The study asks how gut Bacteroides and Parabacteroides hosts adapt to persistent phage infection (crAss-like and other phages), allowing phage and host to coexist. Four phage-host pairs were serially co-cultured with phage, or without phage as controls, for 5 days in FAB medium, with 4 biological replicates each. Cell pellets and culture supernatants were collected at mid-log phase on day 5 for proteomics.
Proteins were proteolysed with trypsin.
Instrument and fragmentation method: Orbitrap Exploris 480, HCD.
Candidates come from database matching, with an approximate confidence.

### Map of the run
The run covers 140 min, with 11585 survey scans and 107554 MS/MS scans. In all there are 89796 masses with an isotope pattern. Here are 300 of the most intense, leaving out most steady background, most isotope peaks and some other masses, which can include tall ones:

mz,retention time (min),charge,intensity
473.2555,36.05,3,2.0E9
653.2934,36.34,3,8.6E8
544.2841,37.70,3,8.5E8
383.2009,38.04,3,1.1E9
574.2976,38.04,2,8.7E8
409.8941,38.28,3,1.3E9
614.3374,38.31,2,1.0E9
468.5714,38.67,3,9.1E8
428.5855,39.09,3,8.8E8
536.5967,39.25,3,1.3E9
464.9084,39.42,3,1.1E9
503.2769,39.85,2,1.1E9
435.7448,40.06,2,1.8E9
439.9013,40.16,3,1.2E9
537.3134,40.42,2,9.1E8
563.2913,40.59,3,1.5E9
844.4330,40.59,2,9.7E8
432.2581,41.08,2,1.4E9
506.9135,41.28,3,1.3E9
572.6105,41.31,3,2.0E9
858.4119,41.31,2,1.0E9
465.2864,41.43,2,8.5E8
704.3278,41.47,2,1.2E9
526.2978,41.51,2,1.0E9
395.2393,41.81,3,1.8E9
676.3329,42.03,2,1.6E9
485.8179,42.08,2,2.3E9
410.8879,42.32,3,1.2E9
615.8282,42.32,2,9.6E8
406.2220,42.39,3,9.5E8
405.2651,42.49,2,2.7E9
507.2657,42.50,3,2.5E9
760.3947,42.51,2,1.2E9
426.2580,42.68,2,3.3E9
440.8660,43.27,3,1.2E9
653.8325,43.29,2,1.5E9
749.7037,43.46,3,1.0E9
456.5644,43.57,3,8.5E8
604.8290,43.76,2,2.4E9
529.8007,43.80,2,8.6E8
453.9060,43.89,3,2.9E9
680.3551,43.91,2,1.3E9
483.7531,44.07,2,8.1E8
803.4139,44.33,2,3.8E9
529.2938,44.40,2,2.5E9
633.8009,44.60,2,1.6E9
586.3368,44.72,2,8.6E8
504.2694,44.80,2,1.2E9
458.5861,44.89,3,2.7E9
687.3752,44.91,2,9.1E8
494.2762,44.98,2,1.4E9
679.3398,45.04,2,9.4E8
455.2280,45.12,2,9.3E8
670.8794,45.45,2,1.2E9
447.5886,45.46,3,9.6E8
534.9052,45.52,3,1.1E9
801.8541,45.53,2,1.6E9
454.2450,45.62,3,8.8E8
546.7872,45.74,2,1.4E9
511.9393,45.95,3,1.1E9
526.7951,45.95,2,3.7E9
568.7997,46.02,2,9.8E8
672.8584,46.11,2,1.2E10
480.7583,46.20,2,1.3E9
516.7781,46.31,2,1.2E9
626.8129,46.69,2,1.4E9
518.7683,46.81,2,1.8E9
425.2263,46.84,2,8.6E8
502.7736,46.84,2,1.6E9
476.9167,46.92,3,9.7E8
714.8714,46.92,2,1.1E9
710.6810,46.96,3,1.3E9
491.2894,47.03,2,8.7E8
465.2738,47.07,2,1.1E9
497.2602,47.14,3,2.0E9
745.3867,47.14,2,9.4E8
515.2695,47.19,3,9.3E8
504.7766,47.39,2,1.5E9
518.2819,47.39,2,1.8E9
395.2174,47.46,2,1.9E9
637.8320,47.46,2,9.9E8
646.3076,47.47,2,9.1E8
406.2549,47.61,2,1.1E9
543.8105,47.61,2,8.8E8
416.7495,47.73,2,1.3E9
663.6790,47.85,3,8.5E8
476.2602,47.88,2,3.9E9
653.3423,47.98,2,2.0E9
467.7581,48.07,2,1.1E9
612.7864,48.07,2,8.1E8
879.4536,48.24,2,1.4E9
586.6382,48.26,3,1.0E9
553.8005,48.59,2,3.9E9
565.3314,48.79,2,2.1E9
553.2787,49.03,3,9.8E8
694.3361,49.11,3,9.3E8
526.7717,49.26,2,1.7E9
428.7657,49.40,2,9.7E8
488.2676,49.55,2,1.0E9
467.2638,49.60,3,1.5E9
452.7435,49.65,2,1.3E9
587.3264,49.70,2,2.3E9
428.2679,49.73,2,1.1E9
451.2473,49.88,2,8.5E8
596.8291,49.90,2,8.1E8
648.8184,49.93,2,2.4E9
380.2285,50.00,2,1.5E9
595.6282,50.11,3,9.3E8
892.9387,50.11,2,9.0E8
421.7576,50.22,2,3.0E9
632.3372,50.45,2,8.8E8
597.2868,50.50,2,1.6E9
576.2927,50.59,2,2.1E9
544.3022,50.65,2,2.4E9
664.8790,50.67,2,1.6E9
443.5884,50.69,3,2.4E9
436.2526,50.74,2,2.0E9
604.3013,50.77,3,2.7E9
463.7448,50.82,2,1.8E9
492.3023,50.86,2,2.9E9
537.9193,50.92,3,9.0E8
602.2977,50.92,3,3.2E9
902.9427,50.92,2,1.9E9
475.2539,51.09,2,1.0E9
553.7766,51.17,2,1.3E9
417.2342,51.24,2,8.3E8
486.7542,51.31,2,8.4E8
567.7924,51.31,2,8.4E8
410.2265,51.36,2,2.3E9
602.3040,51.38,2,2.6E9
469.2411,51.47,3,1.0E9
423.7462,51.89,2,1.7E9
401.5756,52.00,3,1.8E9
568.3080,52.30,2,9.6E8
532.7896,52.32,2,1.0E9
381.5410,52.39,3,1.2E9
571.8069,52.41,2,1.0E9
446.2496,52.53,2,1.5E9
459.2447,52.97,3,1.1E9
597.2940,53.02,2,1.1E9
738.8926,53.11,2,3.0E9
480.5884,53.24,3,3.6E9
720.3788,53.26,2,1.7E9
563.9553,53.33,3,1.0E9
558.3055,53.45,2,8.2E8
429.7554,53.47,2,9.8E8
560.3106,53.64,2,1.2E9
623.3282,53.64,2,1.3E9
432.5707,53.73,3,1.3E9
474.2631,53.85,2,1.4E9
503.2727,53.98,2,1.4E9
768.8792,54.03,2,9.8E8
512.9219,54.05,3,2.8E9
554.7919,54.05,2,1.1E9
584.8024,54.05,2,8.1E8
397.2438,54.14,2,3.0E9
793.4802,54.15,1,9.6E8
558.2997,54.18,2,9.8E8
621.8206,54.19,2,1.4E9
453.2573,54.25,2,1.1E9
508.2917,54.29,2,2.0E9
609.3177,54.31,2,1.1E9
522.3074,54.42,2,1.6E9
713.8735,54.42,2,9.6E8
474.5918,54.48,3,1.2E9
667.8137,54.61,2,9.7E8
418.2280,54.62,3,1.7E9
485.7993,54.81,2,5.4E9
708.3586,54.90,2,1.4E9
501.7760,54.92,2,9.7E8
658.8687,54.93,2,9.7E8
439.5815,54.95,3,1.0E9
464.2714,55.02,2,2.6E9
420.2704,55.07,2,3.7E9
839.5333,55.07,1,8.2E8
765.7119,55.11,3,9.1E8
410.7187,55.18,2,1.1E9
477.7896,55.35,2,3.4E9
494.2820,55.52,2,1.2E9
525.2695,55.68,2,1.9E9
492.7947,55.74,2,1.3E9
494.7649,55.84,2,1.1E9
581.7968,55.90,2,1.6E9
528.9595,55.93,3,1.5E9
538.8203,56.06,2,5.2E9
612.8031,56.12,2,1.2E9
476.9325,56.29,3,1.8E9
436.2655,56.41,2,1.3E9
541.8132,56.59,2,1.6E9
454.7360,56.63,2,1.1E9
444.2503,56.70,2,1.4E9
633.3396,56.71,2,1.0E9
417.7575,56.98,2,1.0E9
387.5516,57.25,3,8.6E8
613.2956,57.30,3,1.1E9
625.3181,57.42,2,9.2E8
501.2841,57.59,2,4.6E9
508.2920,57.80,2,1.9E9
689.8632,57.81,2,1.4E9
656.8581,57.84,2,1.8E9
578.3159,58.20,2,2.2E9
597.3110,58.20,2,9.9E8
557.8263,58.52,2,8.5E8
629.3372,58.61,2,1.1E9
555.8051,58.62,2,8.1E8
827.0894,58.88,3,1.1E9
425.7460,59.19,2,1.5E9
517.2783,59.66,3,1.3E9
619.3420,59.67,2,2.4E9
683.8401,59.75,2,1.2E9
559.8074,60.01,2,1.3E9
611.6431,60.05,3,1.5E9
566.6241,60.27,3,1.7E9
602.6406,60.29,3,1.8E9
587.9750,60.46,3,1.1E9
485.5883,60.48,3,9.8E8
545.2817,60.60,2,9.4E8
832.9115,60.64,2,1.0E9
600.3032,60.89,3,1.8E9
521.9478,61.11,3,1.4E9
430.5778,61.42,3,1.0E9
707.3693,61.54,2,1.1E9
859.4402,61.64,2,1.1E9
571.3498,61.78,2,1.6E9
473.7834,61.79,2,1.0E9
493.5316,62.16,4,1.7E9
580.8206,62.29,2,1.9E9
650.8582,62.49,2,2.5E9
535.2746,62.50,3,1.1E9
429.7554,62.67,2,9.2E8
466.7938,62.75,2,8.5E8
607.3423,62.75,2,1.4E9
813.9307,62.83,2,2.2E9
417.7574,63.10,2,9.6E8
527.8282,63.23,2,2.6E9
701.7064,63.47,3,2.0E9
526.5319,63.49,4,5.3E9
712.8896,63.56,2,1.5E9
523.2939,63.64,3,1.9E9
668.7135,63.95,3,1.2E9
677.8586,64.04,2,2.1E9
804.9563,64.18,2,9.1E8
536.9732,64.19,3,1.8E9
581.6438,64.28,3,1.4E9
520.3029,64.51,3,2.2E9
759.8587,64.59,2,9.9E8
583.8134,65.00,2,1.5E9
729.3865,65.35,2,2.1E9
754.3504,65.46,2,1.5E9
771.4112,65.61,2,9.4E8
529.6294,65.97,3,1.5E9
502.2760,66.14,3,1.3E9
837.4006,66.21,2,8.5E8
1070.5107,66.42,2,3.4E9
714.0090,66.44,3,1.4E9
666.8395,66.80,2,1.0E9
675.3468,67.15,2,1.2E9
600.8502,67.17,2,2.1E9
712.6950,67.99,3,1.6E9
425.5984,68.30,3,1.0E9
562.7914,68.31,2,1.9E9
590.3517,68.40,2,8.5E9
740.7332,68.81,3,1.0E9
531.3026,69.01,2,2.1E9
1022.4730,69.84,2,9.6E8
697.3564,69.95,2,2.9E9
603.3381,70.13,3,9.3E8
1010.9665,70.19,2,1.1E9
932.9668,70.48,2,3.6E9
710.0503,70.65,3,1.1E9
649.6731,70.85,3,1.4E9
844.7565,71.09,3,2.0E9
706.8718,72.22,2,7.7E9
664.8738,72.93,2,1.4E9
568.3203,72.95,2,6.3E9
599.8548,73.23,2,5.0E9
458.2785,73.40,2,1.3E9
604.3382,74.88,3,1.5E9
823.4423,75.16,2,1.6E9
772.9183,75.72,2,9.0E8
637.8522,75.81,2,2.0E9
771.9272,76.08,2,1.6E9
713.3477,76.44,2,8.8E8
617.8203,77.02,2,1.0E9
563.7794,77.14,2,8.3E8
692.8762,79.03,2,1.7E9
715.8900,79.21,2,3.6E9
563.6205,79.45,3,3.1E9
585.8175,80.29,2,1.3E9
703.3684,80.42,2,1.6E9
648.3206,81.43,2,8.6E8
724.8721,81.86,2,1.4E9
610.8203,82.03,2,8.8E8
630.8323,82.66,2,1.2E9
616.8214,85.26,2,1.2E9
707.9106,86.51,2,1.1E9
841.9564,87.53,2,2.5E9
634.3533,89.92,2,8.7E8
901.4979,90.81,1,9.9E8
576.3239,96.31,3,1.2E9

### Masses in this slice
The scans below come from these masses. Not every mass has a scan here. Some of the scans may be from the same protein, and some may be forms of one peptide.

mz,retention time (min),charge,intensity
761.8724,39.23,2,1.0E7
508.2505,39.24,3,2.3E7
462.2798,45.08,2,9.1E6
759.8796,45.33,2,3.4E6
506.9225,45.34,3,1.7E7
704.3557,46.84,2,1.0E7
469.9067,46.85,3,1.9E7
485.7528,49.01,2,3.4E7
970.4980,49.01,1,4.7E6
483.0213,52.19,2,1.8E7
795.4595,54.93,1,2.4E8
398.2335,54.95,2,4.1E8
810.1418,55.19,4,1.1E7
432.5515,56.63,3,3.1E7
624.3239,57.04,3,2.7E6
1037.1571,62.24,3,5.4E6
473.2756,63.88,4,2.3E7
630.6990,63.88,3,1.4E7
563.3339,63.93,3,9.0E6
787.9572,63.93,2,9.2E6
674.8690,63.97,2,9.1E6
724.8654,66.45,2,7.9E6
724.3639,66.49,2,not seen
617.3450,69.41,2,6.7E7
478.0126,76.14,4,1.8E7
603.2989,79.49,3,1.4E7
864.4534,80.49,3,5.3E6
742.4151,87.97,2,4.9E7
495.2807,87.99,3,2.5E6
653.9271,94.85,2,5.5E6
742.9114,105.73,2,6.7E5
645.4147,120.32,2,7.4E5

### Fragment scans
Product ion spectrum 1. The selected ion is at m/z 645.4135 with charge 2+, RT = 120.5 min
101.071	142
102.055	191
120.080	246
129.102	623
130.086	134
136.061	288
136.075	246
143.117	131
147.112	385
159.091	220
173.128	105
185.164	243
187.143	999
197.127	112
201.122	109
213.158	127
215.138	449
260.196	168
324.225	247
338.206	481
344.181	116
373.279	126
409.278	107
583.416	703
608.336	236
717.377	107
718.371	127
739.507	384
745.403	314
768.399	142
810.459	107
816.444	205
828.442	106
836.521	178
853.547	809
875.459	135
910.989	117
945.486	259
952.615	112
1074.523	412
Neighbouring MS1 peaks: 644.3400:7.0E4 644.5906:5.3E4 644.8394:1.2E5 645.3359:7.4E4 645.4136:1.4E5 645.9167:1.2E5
Sequences that fit:
1. (pyro)-QLLVNGVPILIK, 99%
Protein: Beta-galactosidase (DWZ32_08075, A0AB37MEQ9, Bacteroides intestinalis)
Marked peaks:
  101.071 imm(Q)
  129.102 y1-H2O
  130.086 y1-NH3
  147.112 y1
  197.127 a2
  260.196 y2
  324.225 internal PIL
  338.206 b3
  373.279 y3
  583.416 y5
  608.336 b6
  739.507 y7
  836.521 y8-NH3
  853.547 y8
  952.615 y9
Probable co-eluting peptide: TLEEAGAEVELK, charge 2, m/z 644.84; its peaks: b2 215.138, b3 344.181, y7 745.403, y8 816.444, y9 945.486, y10 1074.523

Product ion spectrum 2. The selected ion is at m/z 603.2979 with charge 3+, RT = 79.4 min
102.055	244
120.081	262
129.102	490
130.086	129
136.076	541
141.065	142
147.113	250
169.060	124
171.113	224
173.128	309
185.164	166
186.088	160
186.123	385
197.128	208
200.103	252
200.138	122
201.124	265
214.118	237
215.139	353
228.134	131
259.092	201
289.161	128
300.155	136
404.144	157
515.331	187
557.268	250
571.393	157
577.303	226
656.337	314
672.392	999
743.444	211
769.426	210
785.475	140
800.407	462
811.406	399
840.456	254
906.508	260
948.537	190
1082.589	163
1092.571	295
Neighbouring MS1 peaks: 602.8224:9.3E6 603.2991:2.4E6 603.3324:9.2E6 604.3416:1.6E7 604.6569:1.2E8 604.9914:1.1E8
Sequences that fit: not identified

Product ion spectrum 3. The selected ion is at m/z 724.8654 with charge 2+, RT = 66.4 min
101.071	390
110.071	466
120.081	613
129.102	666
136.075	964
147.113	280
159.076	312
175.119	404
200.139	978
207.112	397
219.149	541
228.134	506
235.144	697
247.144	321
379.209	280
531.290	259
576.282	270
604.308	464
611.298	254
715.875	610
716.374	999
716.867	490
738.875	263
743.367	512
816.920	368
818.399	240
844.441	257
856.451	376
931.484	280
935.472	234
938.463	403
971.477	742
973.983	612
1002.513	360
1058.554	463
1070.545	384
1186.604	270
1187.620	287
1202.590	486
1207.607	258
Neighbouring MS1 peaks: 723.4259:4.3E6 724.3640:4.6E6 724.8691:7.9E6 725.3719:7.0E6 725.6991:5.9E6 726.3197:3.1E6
Sequences that fit:
1. FVAEGTETPMIPR selected as M+1, 20%
2. TDKGSRATGQYHK, 15%
Different peptides fit this precursor.
Protein: Beta-galactosidase (DWZ32_08075, A0AB37MEQ9, Bacteroides intestinalis), if the peptide is right
Marked peaks (top candidate):
  120.081 imm(F)
  175.119 y1
  219.149 a2
  247.144 b2

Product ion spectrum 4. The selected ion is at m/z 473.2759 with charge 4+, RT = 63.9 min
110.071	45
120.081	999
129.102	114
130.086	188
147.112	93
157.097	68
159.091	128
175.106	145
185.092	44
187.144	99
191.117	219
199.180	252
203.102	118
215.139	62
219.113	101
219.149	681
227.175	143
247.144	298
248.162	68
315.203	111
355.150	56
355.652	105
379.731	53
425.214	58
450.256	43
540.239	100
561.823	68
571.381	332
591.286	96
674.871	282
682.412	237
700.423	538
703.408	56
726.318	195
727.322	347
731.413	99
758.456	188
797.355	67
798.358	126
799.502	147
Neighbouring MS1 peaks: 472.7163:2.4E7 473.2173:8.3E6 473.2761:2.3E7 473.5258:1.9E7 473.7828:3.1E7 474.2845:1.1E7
Sequences that fit:
1. TTIIIPEHNIPAFKPAK, 90%
Protein: DNA-binding protein HU (DW712_02110, A0A139LSN2, Bacteroides intestinalis)
Marked peaks:
  110.071 imm(H)
  120.081 imm(F)
  129.102 y1-H2O
  130.086 y1-NH3
  147.112 y1
  175.106 a2
  185.092 b2-H2O
  203.102 b2
  315.203 y3
  379.731 y7²⁺
  561.823 y10²⁺
  591.286 internal PEHNI
  674.871 y12²⁺
  731.413 y13²⁺
  758.456 y7

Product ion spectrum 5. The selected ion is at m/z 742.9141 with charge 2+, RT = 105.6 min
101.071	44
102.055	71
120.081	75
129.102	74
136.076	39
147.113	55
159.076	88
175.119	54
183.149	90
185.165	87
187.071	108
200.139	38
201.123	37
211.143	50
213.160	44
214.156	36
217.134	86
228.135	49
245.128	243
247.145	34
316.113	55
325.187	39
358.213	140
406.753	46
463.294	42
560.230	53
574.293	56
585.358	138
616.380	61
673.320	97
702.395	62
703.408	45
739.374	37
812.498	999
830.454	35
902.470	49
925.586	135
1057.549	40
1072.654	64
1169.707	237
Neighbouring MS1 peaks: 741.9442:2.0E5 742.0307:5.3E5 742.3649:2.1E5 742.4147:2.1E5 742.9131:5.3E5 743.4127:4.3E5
Sequences that fit:
1. N(deam)AEPFLPVGTVIAR, 98%
Protein: Beta-galactosidase (DWZ32_08075, A0AB37MEQ9, Bacteroides intestinalis)
Marked peaks:
  102.055 imm(E)
  120.081 imm(F)
  159.076 a2
  175.119 y1
  183.149 internal LP-CO
  185.165 internal VI-CO
  187.071 b2
  201.123 internal TV
  211.143 internal LP
  213.160 internal VI
  217.134 internal PF-CO
  245.128 internal PF
  316.113 b3
  358.213 internal PFL
  406.753 y8²⁺
  463.294 y9²⁺
  560.230 b5
  585.358 y11²⁺
  616.380 y6
  673.320 b6
  812.498 y8
  925.586 y9
  1072.654 y10
  1169.707 y11

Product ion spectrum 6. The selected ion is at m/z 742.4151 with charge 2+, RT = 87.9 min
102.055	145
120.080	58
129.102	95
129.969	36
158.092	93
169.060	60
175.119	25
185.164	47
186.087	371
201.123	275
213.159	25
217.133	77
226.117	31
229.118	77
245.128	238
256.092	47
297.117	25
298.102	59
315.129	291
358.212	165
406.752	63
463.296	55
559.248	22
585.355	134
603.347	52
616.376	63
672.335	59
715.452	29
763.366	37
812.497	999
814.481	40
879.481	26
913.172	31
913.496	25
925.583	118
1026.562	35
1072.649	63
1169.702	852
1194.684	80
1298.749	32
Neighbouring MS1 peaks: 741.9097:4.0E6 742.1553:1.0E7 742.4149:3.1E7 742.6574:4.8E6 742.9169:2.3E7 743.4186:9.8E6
Compared with scan 5, this peptide measures about 1.00 Da lighter. Shared peaks include that scan's y6, y8, y8²⁺, y9, y9²⁺, y10, y11 and y11²⁺. Moved by the same mass: scan 5's b6 to 672.335.
Sequences that fit:
1. NAEPFLPVGTVIAR, 99%
Protein: Beta-galactosidase (DWZ32_08075, A0AB37MEQ9, Bacteroides intestinalis)
Marked peaks:
  102.055 imm(E)
  120.080 imm(F)
  158.092 a2
  169.060 b2-NH3
  175.119 y1
  185.164 internal VI-CO
  186.087 b2
  201.123 internal TV
  213.159 internal VI
  217.133 internal PF-CO
  245.128 internal PF
  297.117 b3-H2O
  298.102 b3-NH3
  315.129 b3
  358.212 internal PFL
  406.752 y8²⁺
  463.296 y9²⁺
  559.248 b5
  585.355 y11²⁺
  616.376 y6
  672.335 b6
  812.497 y8
  925.583 y9
  1072.649 y10
  1169.702 y11
  1298.749 y12

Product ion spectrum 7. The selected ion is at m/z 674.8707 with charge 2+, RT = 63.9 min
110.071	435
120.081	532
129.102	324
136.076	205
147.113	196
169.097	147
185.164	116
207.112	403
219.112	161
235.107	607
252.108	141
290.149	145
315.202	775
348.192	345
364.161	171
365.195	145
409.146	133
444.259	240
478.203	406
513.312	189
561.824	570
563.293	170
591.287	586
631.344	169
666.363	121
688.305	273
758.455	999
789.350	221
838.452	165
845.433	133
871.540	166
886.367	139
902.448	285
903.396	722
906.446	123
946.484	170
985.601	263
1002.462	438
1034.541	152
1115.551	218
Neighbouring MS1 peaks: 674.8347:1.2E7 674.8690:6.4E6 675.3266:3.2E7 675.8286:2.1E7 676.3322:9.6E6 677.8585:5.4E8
Compared with scan 4, this peptide measures about 541.35 Da lighter. Recurring here: that scan's y1, y3, y7 and y10²⁺.
Sequences that fit:
1. PEHNIPAFKPAK, 99%
Protein: DNA-binding protein HU (DW712_02110, A0A139LSN2, Bacteroides intestinalis)
Marked peaks:
  110.071 imm(H)
  120.081 imm(F)
  129.102 y1-H2O
  147.113 y1
  169.097 internal PA
  219.112 internal AF
  252.108 internal HN
  315.202 y3
  364.161 b3
  365.195 internal HNI
  444.259 internal PAFK
  478.203 b4
  561.824 y10²⁺
  563.293 a5
  591.287 b5
  666.363 precursor-NH3²⁺
  758.455 y7
  871.540 y8
  906.446 b8
  1034.541 b9

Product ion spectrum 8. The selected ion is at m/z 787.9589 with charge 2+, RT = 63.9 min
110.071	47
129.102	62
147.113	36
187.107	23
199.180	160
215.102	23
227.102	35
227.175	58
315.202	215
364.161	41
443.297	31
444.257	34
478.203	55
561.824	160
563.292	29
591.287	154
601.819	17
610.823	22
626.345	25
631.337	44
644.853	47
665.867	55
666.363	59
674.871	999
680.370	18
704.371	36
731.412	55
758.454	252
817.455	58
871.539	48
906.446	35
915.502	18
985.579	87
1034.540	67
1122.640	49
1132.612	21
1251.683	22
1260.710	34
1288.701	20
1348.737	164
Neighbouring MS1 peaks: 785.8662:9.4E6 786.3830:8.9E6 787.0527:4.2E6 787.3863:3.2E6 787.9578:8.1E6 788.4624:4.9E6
Against scan 7, the neutral mass is about 226.18 Da heavier. Recurring here: scan 7's y1, y3, y7, y8 and y10²⁺. Shifted by that mass: scan 7's b4 to 704.371 (b6 here), b5 to 817.455 (b7 here), b8 to 1132.612 (b10 here), b9 to 1260.710 (b11 here).
Sequences that fit:
1. IIPEHNIPAFKPAK, 99%
Protein: DNA-binding protein HU (DW712_02110, A0A139LSN2, Bacteroides intestinalis)
Marked peaks:
  110.071 imm(H)
  129.102 y1-H2O
  147.113 y1
  199.180 a2
  227.102 internal PE
  227.175 b2
  315.202 y3
  364.161 internal PEH
  443.297 y4
  444.257 internal PAFK
  478.203 internal PEHN
  561.824 y10²⁺
  591.287 internal PEHNI
  626.345 y11²⁺
  665.867 y12-H2O²⁺
  666.363 y12-NH3²⁺
  674.871 y12²⁺
  704.371 b6
  731.412 y13²⁺
  758.454 y7
  817.455 b7
  871.539 y8
  985.579 y9
  1122.640 y10
  1132.612 b10
  1251.683 y11
  1260.710 b11
  1348.737 y12

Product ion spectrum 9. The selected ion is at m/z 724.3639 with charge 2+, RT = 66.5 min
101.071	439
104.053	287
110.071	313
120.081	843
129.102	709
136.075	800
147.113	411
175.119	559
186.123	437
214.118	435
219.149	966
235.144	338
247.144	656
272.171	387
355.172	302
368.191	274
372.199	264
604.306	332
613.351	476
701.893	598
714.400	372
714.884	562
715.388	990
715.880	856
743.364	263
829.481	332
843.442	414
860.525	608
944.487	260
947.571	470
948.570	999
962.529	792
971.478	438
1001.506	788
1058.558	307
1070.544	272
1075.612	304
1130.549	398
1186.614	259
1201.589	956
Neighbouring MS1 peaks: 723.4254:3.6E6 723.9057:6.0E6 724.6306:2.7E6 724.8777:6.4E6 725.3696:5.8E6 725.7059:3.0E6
Sequences that fit:
1. FVAEGTETPMIPR, 99%
Protein: Beta-galactosidase (DWZ32_08075, A0AB37MEQ9, Bacteroides intestinalis)
Marked peaks:
  104.053 imm(M)
  120.081 imm(F)
  175.119 y1
  219.149 a2
  247.144 b2
  272.171 y2
  613.351 y5
  714.400 y6
  843.442 y7
  944.487 y8
  1001.506 y9
  1130.549 y10
  1201.589 y11

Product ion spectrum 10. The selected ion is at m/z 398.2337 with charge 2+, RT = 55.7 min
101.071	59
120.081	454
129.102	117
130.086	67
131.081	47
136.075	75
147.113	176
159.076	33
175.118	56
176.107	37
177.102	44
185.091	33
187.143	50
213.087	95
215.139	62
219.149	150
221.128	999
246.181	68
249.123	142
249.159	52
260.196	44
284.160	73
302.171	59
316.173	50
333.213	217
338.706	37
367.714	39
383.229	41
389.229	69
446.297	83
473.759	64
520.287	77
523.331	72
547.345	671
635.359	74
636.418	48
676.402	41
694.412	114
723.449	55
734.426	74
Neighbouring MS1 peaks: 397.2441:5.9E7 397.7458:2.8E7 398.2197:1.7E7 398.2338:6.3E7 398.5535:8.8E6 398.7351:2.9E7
Sequences that fit:
1. TFTISVK, 95%
Protein: DNA-binding protein HU (DW712_02110, A0A139LSN2, Bacteroides intestinalis)
Marked peaks:
  120.081 imm(F)
  129.102 y1-H2O
  130.086 y1-NH3
  147.113 y1
  215.139 y4-NH3²⁺
  221.128 a2
  246.181 y2
  249.123 b2
  284.160 internal TIS-H2O
  302.171 internal TIS
  333.213 y3
  338.706 y6-H2O²⁺
  389.229 precursor-H2O²⁺
  446.297 y4
  547.345 y5
  676.402 y6-H2O
  694.412 y6

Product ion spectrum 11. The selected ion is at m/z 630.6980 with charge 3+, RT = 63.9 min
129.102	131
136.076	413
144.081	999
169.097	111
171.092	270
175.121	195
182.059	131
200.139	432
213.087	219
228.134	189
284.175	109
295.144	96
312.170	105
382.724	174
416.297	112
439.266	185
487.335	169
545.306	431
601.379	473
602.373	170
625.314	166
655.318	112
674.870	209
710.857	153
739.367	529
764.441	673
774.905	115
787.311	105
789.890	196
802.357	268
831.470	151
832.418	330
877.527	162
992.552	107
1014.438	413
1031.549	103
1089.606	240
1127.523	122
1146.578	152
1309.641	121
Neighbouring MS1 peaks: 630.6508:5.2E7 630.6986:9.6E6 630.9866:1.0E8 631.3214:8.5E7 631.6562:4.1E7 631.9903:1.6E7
Sequences that fit:
1. TTIIIPEHNIPAFKPAK, 50%
Protein: DNA-binding protein HU (DW712_02110, A0A139LSN2, Bacteroides intestinalis), if the peptide is right
Marked peaks:
  129.102 y1-H2O
  200.139 y2-H2O
  674.870 y12²⁺

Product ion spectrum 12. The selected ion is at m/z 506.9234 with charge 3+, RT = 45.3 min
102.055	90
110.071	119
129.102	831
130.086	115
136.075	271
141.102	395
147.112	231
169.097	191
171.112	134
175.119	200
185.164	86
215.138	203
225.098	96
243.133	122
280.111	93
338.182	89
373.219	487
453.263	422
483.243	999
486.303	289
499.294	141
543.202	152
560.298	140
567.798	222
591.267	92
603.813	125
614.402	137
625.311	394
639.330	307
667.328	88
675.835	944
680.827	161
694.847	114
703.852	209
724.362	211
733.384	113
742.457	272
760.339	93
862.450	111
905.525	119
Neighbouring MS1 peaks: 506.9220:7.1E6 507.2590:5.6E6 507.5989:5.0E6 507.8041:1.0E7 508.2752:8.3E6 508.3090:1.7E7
Sequences that fit:
1. APTDNDYGAKLPTR, 99%
Protein: Beta-galactosidase (DWZ32_08075, A0AB37MEQ9, Bacteroides intestinalis)
Marked peaks:
  136.075 imm(Y)
  141.102 a2
  169.097 b2
  175.119 y1
  373.219 y3
  453.263 y8²⁺
  483.243 y13³⁺
  486.303 y4
  543.202 internal PTDND
  567.798 y10²⁺
  614.402 y5
  625.311 y11²⁺
  667.328 y12-NH3²⁺
  675.835 y12²⁺
  724.362 y13²⁺
  742.457 y7
  905.525 y8

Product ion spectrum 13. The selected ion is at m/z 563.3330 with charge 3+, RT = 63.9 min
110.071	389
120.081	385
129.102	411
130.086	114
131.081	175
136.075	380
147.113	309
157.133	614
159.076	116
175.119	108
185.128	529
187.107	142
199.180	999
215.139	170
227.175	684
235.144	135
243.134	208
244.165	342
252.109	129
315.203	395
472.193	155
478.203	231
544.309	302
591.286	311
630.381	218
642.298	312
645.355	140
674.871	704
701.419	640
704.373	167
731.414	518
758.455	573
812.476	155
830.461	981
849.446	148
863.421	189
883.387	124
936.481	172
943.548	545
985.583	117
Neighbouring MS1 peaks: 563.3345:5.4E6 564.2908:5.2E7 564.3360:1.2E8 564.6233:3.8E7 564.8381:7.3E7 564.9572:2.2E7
Against scan 8, the neutral mass is about 113.07 Da heavier. The two peak together, so the shorter may have broken off the longer in the ion source. Shared peaks include scan 8's b2, y1, y3, y7, y9, y12²⁺ and y13²⁺.
Sequences that fit:
1. IIIPEHNIPAFKPAK, 90%
Protein: DNA-binding protein HU (DW712_02110, A0A139LSN2, Bacteroides intestinalis)
Marked peaks:
  110.071 imm(H)
  120.081 imm(F)
  129.102 y1-H2O
  130.086 y1-NH3
  147.113 y1
  199.180 a2
  227.175 b2
  315.203 y3
  478.203 internal PEHN
  591.286 internal PEHNI
  674.871 y12²⁺
  731.414 y13²⁺
  758.455 y7
  985.583 y9

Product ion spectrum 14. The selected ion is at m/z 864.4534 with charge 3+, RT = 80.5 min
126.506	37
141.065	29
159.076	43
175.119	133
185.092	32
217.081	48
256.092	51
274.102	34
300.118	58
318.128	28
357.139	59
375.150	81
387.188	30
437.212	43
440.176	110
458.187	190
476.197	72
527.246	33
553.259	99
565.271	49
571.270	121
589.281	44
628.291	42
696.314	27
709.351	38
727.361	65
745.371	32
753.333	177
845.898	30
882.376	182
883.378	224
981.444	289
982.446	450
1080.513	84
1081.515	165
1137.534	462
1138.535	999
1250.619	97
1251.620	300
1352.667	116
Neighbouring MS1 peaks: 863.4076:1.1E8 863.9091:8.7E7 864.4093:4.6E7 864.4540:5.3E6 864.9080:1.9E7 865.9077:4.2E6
Sequences that fit: unassigned
A peptide near this m/z would explain some peaks: GTDTTIGVVEGMQFDR, charge 2, m/z 863.41; its peaks: b2 159.076, y1 175.119, b3 274.102, b4 375.150, y3 437.212, b5 476.197, y4 565.271, b6 589.281, y5 696.314, b8 745.371, y6 753.333, y7 882.376, y8 981.444, y9 1080.513, y10 1137.534, y11 1250.619

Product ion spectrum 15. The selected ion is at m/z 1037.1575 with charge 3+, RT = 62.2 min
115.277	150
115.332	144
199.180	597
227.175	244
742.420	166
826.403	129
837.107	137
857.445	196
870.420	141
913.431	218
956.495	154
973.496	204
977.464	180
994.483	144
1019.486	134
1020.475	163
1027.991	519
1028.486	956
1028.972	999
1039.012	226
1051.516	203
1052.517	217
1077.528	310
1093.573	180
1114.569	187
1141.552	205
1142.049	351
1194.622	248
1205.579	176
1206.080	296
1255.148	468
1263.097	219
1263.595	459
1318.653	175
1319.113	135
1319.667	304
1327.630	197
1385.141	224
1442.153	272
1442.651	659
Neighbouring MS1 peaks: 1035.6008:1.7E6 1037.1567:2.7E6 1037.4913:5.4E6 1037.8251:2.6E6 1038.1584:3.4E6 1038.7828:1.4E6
Sequences that fit:
1. LLDDQDQQVTQSSTRVEGDQNEVEFTK, 90%
Protein: Beta-galactosidase (DWZ32_08075, A0AB37MEQ9, Bacteroides intestinalis)
Marked peaks:
  199.180 a2
  227.175 b2
  826.403 y14²⁺
  913.431 y16²⁺
  977.464 y17²⁺
  994.483 y8
  1019.486 y18-NH3²⁺
  1027.991 y18²⁺
  1028.486 y18²⁺ 13C
  1077.528 y19²⁺
  1141.552 y20²⁺
  1142.049 y20²⁺ 13C
  1205.579 y21²⁺
  1206.080 y21²⁺ 13C
  1263.097 y22²⁺
  1263.595 y22²⁺ 13C
  1442.153 y25²⁺
  1442.651 y25²⁺ 13C

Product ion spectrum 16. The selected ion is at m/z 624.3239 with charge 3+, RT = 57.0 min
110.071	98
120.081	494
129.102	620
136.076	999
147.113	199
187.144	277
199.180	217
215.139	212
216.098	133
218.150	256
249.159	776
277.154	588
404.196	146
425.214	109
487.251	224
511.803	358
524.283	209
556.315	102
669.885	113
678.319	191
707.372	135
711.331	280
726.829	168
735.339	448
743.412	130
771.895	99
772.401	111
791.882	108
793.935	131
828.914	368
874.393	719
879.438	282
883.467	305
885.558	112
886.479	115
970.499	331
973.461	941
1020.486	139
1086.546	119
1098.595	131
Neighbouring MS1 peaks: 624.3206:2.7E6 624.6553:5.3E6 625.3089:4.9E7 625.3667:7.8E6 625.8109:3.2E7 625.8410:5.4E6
Sequences that fit:
1. LTNESDIKSPYVVSYR, 99%
Protein: Beta-galactosidase (DWZ32_08075, A0AB37MEQ9, Bacteroides intestinalis)
Marked peaks:
  136.076 imm(Y)
  187.144 a2
  215.139 b2
  425.214 y3
  524.283 y4
  707.372 y12²⁺
  771.895 y13²⁺
  772.401 y13²⁺ 13C
  828.914 y14²⁺
  879.438 y15²⁺
  883.467 y7
  970.499 y8
  1098.595 y9
Probable co-eluting peptide: YLVYTNYDAK, charge 2, m/z 625.31; its peaks: y1 147.113, y2 218.150, b2 277.154, y6 711.331, y7 874.393, y8 973.461, y9 1086.546

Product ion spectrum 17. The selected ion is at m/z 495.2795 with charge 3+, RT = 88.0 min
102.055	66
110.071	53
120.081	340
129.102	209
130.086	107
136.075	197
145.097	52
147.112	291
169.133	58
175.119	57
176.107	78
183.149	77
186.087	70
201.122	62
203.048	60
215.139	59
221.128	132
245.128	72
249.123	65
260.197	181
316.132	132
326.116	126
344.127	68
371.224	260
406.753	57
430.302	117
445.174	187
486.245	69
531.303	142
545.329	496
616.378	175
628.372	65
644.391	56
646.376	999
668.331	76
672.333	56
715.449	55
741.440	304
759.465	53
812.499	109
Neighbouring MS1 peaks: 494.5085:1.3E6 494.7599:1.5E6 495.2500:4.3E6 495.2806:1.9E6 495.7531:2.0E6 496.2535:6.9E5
The same neutral mass as scan 6, in a different charge state and at about the same time. Recurring here: scan 6's b2, b6, y1, y6, y8 and y8²⁺.
Sequences that fit:
1. NAEPFLPVGTVIAR, 90%
Protein: Beta-galactosidase (DWZ32_08075, A0AB37MEQ9, Bacteroides intestinalis)
Marked peaks:
  102.055 imm(E)
  120.081 imm(F)
  175.119 y1
  186.087 b2
  406.753 y8²⁺
  616.378 y6
  672.333 b6
  715.449 y7
  812.499 y8

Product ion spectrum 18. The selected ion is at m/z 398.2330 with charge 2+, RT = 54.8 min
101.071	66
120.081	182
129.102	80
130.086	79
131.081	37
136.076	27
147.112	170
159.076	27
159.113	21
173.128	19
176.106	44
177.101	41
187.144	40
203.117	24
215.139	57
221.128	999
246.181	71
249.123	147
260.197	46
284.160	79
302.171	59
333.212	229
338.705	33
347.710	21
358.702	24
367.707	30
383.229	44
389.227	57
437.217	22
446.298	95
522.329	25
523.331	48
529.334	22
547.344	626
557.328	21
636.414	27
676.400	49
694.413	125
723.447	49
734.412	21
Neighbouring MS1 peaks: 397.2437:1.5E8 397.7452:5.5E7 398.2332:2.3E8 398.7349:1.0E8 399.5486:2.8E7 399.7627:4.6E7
The same precursor as scan 10. Shared peaks include that scan's b2, y1, y2, y3, y4, y5 and y6.
Sequences that fit:
1. TFTISVK, 95%
Protein: DNA-binding protein HU (DW712_02110, A0A139LSN2, Bacteroides intestinalis)
Marked peaks:
  120.081 imm(F)
  129.102 y1-H2O
  130.086 y1-NH3
  147.112 y1
  215.139 y4-NH3²⁺
  221.128 a2
  246.181 y2
  249.123 b2
  284.160 internal TIS-H2O
  302.171 internal TIS
  333.212 y3
  338.705 y6-H2O²⁺
  347.710 y6²⁺
  389.227 precursor-H2O²⁺
  446.298 y4
  529.334 y5-H2O
  547.344 y5
  676.400 y6-H2O
  694.413 y6

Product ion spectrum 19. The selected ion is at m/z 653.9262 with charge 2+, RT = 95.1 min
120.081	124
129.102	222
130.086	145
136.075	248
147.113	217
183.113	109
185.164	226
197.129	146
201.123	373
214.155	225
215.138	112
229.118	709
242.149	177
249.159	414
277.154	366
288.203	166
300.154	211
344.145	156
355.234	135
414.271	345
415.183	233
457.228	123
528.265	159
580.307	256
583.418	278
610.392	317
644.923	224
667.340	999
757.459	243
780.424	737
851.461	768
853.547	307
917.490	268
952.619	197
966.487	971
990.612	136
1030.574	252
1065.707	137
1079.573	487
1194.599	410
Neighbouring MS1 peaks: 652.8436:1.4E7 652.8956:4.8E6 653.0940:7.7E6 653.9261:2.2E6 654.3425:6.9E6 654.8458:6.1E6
Compared with scan 1, this peptide measures about 17.03 Da heavier. Recurring here: that scan's y1, y5, y8 and y9. Shifted by that mass: that scan's b3 to 355.234.
Sequences that fit:
1. QLLVNGVPILIK, 90%
Protein: Beta-galactosidase (DWZ32_08075, A0AB37MEQ9, Bacteroides intestinalis)
Marked peaks:
  129.102 y1-H2O
  130.086 y1-NH3
  147.113 y1
  214.155 a2
  242.149 b2
  355.234 b3
  583.418 y5
  644.923 precursor-H2O²⁺
  853.547 y8
  952.619 y9
  1065.707 y10
Probable co-eluting peptide: LDLDALSYELR, charge 2, m/z 654.34; its peaks: b2 229.118, y2 288.203, b4 457.228, b5 528.265, y4 580.307, y5 667.340, y6 780.424, y7 851.461, y8 966.487, y9 1079.573, y10 1194.599

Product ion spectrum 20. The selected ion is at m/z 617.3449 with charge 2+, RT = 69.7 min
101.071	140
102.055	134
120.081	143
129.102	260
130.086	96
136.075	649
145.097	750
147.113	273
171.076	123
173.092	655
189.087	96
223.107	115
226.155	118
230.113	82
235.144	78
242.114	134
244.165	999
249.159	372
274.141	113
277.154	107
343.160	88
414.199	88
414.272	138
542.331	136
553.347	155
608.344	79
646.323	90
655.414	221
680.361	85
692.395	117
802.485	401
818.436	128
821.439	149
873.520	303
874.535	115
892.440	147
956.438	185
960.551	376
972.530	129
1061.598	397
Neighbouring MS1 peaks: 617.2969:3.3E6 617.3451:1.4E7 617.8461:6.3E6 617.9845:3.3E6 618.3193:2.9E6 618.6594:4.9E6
Sequences that fit:
1. TATSAFLQGIPK, 99%
Protein: Beta-galactosidase (DWZ32_08075, A0AB37MEQ9, Bacteroides intestinalis)
Marked peaks:
  101.071 imm(Q)
  120.081 imm(F)
  129.102 y1-H2O
  130.086 y1-NH3
  145.097 a2
  147.113 y1
  171.076 internal TS-H2O
  173.092 b2
  189.087 internal TS
  226.155 y2-H2O
  244.165 y2
  274.141 b3
  343.160 b4-H2O
  414.199 b5-H2O
  414.272 y4
  542.331 y5
  608.344 precursor-H2O²⁺
  655.414 y6
  802.485 y7
  873.520 y8
  960.551 y9
  1061.598 y10

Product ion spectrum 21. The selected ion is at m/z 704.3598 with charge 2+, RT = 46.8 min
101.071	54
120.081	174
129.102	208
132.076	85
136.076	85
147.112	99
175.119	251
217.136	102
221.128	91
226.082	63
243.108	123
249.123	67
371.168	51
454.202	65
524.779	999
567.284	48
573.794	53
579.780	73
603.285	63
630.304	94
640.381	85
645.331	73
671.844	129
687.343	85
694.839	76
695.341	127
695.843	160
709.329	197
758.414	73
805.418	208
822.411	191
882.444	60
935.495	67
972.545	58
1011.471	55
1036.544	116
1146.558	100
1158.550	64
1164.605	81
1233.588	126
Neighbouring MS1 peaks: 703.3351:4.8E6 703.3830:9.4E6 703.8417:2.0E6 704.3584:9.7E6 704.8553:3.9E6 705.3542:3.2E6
Sequences that fit:
1. NQQTILGTM(ox)QTR selected as M+1, 90%
Protein: Chaperone protein DnaJ (dnaJ, A0A412XUR8, Bacteroides intestinalis)
Marked peaks:
  101.071 imm(Q)
  175.119 y1
  226.082 b2-NH3
  243.108 b2
  371.168 b3
  454.202 b4-H2O
  567.284 b5-H2O
  573.794 y10-H2O²⁺
  645.331 y6-CH4SO
  695.341 precursor-NH3²⁺
  695.843 precursor-NH3²⁺ 13C
  709.329 y6
  758.414 y7-CH4SO
  822.411 y7
  935.495 y8
  972.545 y9-CH4SO
  1036.544 y9
  1164.605 y10

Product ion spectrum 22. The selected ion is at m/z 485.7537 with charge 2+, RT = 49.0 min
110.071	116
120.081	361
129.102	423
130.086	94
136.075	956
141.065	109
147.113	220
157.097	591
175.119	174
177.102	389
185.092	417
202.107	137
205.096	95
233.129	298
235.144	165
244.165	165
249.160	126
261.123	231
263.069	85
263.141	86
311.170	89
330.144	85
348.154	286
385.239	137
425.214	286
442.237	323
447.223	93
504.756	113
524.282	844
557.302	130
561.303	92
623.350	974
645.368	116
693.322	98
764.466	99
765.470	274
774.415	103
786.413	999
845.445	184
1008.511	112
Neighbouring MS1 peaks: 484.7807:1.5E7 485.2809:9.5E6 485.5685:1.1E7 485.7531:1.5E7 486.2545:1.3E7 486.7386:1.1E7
Sequences that fit:
1. SPYVVSYR, 99%
Protein: Beta-galactosidase (DWZ32_08075, A0AB37MEQ9, Bacteroides intestinalis)
Marked peaks:
  136.075 imm(Y)
  157.097 a2
  175.119 y1
  185.092 b2
  233.129 internal PY-CO
  235.144 internal YV-CO
  261.123 internal PY
  263.141 internal YV
  330.144 b3-H2O
  348.154 b3
  425.214 y3
  442.237 y7²⁺
  447.223 b4
  524.282 y4
  623.350 y5
  786.413 y6

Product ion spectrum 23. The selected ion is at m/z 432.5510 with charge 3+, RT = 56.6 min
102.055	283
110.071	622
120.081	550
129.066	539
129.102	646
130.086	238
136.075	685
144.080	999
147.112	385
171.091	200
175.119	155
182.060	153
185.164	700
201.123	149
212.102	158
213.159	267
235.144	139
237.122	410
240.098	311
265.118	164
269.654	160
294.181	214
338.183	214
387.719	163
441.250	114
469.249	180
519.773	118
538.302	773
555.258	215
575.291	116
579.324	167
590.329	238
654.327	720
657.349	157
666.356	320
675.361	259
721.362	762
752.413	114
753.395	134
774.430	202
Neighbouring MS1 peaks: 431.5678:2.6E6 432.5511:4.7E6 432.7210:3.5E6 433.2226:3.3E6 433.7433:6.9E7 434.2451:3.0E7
Sequences that fit:
1. EQTYVHPFFK, 99%
Protein: Beta-galactosidase (DWZ32_08075, A0AB37MEQ9, Bacteroides intestinalis)
Marked peaks:
  102.055 a1
  110.071 imm(H)
  120.081 imm(F)
  129.102 y1-H2O
  130.086 y1-NH3
  136.075 imm(Y)
  147.112 y1
  237.122 internal TY-CO
  240.098 b2-H2O
  265.118 internal TY
  269.654 y4²⁺
  294.181 y2
  338.183 y5²⁺
  387.719 y6²⁺
  441.250 y3
  469.249 y7²⁺
  519.773 y8²⁺
  538.302 y4
  575.291 y9-NH3²⁺
  675.361 y5
  774.430 y6

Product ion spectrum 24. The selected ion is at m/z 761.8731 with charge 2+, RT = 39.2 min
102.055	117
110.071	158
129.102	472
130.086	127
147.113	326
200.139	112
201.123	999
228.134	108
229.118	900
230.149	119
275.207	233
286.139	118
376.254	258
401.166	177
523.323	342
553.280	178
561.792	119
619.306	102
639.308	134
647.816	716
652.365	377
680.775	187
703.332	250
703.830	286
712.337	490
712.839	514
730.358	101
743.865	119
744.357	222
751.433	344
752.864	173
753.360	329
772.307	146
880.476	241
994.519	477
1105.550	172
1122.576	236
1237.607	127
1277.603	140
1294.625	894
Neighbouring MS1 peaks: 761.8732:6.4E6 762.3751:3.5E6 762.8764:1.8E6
Sequences that fit:
1. VEGDQNEVEFTKK, 99%
Protein: Beta-galactosidase (DWZ32_08075, A0AB37MEQ9, Bacteroides intestinalis)
Marked peaks:
  102.055 imm(E)
  129.102 y1-H2O
  130.086 y1-NH3
  147.113 y1
  201.123 a2
  229.118 b2
  230.149 internal TK
  275.207 y2
  286.139 b3
  376.254 y3
  401.166 b4
  523.323 y4
  553.280 y9-NH3²⁺
  561.792 y9²⁺
  619.306 y10²⁺
  639.308 y11-NH3²⁺
  647.816 y11²⁺
  652.365 y5
  703.332 y12-H2O²⁺
  703.830 y12-NH3²⁺
  712.337 y12²⁺
  712.839 y12²⁺ 13C
  751.433 y6
  752.864 precursor-H2O²⁺
  753.360 precursor-NH3²⁺
  772.307 b7
  880.476 y7
  994.519 y8
  1105.550 y9-NH3
  1122.576 y9
  1237.607 y10
  1277.603 y11-NH3
  1294.625 y11

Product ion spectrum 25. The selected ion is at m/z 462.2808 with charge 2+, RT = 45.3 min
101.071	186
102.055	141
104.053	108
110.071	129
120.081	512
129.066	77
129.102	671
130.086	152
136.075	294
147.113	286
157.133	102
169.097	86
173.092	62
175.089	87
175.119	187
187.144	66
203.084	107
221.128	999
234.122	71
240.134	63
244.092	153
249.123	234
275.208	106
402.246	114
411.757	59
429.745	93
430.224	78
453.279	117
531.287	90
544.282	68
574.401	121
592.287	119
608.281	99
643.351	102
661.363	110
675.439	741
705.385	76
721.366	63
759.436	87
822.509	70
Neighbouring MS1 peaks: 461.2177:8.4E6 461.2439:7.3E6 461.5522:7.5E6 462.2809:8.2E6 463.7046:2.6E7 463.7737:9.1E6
Compared with scan 10, the neutral mass is about 128.09 Da heavier. Recurring here: scan 10's b2 and y1. Moved by the same mass: scan 10's y5 to 675.439 (y6 here), y6 to 822.509 (y7 here).
Sequences that fit:
1. TFTISVKK, 85%
Protein: DNA-binding protein HU (DW712_02110, A0A139LSN2, Bacteroides intestinalis)
Marked peaks:
  120.081 imm(F)
  129.102 y1-H2O
  130.086 y1-NH3
  147.113 y1
  221.128 a2
  249.123 b2
  275.208 y2
  411.757 y7²⁺
  453.279 precursor-H2O²⁺
  675.439 y6
  759.436 b7-H2O
  822.509 y7

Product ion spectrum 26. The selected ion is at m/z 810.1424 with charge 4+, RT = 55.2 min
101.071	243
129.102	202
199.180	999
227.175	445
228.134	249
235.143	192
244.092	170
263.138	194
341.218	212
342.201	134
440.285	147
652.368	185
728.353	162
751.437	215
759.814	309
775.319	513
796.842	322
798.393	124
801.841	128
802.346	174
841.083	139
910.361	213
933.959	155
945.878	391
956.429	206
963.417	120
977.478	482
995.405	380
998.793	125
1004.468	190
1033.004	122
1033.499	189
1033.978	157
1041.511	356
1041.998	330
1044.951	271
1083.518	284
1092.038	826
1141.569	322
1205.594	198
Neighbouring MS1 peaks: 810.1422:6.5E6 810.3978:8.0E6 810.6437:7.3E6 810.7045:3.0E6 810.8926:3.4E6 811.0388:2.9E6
Against scan 15, this peptide measures about 128.09 Da heavier. The peaks in common include scan 15's b2. Moved by the same mass, divided by the ion's charge: that scan's y16²⁺ to 977.478 (y17²⁺ here), y17²⁺ to 1041.511 (y18²⁺ here), y18²⁺ to 1092.038 (y19²⁺ here), y19²⁺ to 1141.569 (y20²⁺ here), y20²⁺ to 1205.594 (y21²⁺ here).
Sequences that fit:
1. LLDDQDQQVTQSSTRVEGDQNEVEFTKK, 90%
Protein: Beta-galactosidase (DWZ32_08075, A0AB37MEQ9, Bacteroides intestinalis)
Marked peaks:
  101.071 imm(Q)
  129.102 y1-H2O
  199.180 a2
  227.175 b2
  228.134 internal QV
  244.092 internal DQ
  342.201 b3
  652.368 y5
  728.353 y19³⁺
  751.437 y6
  933.959 y16²⁺
  956.429 b8
  977.478 y17²⁺
  1004.468 y26³⁺
  1033.004 y18-NH3²⁺
  1033.499 y18-NH3²⁺ 13C
  1041.511 y18²⁺
  1083.518 y19-NH3²⁺
  1092.038 y19²⁺
  1141.569 y20²⁺
  1205.594 y21²⁺

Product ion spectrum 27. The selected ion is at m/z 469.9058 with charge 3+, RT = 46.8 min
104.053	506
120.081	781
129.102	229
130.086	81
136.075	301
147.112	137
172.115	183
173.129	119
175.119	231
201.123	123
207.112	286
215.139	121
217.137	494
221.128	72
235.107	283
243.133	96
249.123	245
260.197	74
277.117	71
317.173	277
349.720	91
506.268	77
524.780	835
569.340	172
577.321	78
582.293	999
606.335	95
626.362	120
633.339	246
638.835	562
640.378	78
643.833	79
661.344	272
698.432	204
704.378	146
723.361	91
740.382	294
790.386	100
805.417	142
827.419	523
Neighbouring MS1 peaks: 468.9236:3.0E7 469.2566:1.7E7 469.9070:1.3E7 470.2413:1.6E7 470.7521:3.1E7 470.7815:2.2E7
Sequences that fit:
1. MLDSRPIQYER, 99%
Protein: Beta-galactosidase (DWZ32_08075, A0AB37MEQ9, Bacteroides intestinalis)
Marked peaks:
  104.053 imm(M)
  136.075 imm(Y)
  175.119 y1
  217.137 a2
  524.780 y8²⁺
  582.293 y9²⁺
  638.835 y10²⁺
  805.417 y6

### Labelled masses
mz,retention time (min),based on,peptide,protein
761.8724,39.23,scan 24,VEGDQNEVEFTKK,Beta-galactosidase (A0AB37MEQ9)
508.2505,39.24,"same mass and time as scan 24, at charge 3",VEGDQNEVEFTKK,Beta-galactosidase (A0AB37MEQ9)
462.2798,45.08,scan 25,TFTISVKK,DNA-binding protein HU (A0A139LSN2)
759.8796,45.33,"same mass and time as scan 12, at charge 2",APTDNDYGAKLPTR,Beta-galactosidase (A0AB37MEQ9)
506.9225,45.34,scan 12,APTDNDYGAKLPTR,Beta-galactosidase (A0AB37MEQ9)
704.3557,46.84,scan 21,NQQTILGTM(ox)QTR selected as M+1,dnaJ
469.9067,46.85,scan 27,MLDSRPIQYER,Beta-galactosidase (A0AB37MEQ9)
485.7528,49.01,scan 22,SPYVVSYR,Beta-galactosidase (A0AB37MEQ9)
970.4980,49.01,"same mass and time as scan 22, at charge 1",SPYVVSYR,Beta-galactosidase (A0AB37MEQ9)
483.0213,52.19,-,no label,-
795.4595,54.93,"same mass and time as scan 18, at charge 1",TFTISVK,DNA-binding protein HU (A0A139LSN2)
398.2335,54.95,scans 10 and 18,TFTISVK,DNA-binding protein HU (A0A139LSN2)
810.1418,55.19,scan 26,LLDDQDQQVTQSSTRVEGDQNEVEFTKK,Beta-galactosidase (A0AB37MEQ9)
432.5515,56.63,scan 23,EQTYVHPFFK,Beta-galactosidase (A0AB37MEQ9)
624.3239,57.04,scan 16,LTNESDIKSPYVVSYR,Beta-galactosidase (A0AB37MEQ9)
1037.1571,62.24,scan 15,LLDDQDQQVTQSSTRVEGDQNEVEFTK,Beta-galactosidase (A0AB37MEQ9)
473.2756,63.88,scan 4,TTIIIPEHNIPAFKPAK,DNA-binding protein HU (A0A139LSN2)
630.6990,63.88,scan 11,TTIIIPEHNIPAFKPAK (uncertain),"DNA-binding protein HU (A0A139LSN2), if the peptide is right"
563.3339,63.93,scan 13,IIIPEHNIPAFKPAK,DNA-binding protein HU (A0A139LSN2)
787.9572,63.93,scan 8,IIPEHNIPAFKPAK,DNA-binding protein HU (A0A139LSN2)
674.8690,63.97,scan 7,PEHNIPAFKPAK,DNA-binding protein HU (A0A139LSN2)
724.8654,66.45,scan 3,FVAEGTETPMIPR selected as M+1 (only a guess),"Beta-galactosidase (A0AB37MEQ9), if the peptide is right"
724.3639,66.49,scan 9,FVAEGTETPMIPR,Beta-galactosidase (A0AB37MEQ9)
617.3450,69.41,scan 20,TATSAFLQGIPK,Beta-galactosidase (A0AB37MEQ9)
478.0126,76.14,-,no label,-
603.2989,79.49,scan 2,no label,-
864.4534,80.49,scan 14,no label,-
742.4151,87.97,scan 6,NAEPFLPVGTVIAR,Beta-galactosidase (A0AB37MEQ9)
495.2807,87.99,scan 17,NAEPFLPVGTVIAR,Beta-galactosidase (A0AB37MEQ9)
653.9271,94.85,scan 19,QLLVNGVPILIK,Beta-galactosidase (A0AB37MEQ9)
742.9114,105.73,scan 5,N(deam)AEPFLPVGTVIAR,Beta-galactosidase (A0AB37MEQ9)
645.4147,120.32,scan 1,(pyro)-QLLVNGVPILIK,Beta-galactosidase (A0AB37MEQ9)

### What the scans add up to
- Scans 1, 5, 6, 9, 12, 15, 16, 17, 19, 20, 22, 23, 24, 26 and 27: 12 peptides of Beta-galactosidase (DWZ32_08075, A0AB37MEQ9, Bacteroides intestinalis). These scans cover residues 271-314, 362-373, 502-512, 695-706, 724-747, 807-820 and 879-891 of its 1071 residues. Scan 3 may belong here too.
- Scans 4, 7, 8, 10, 13, 18 and 25: 6 peptides of DNA-binding protein HU (DW712_02110, A0A139LSN2, Bacteroides intestinalis). These scans cover residues 67-91 of its 91 residues. Scan 11 may belong here too.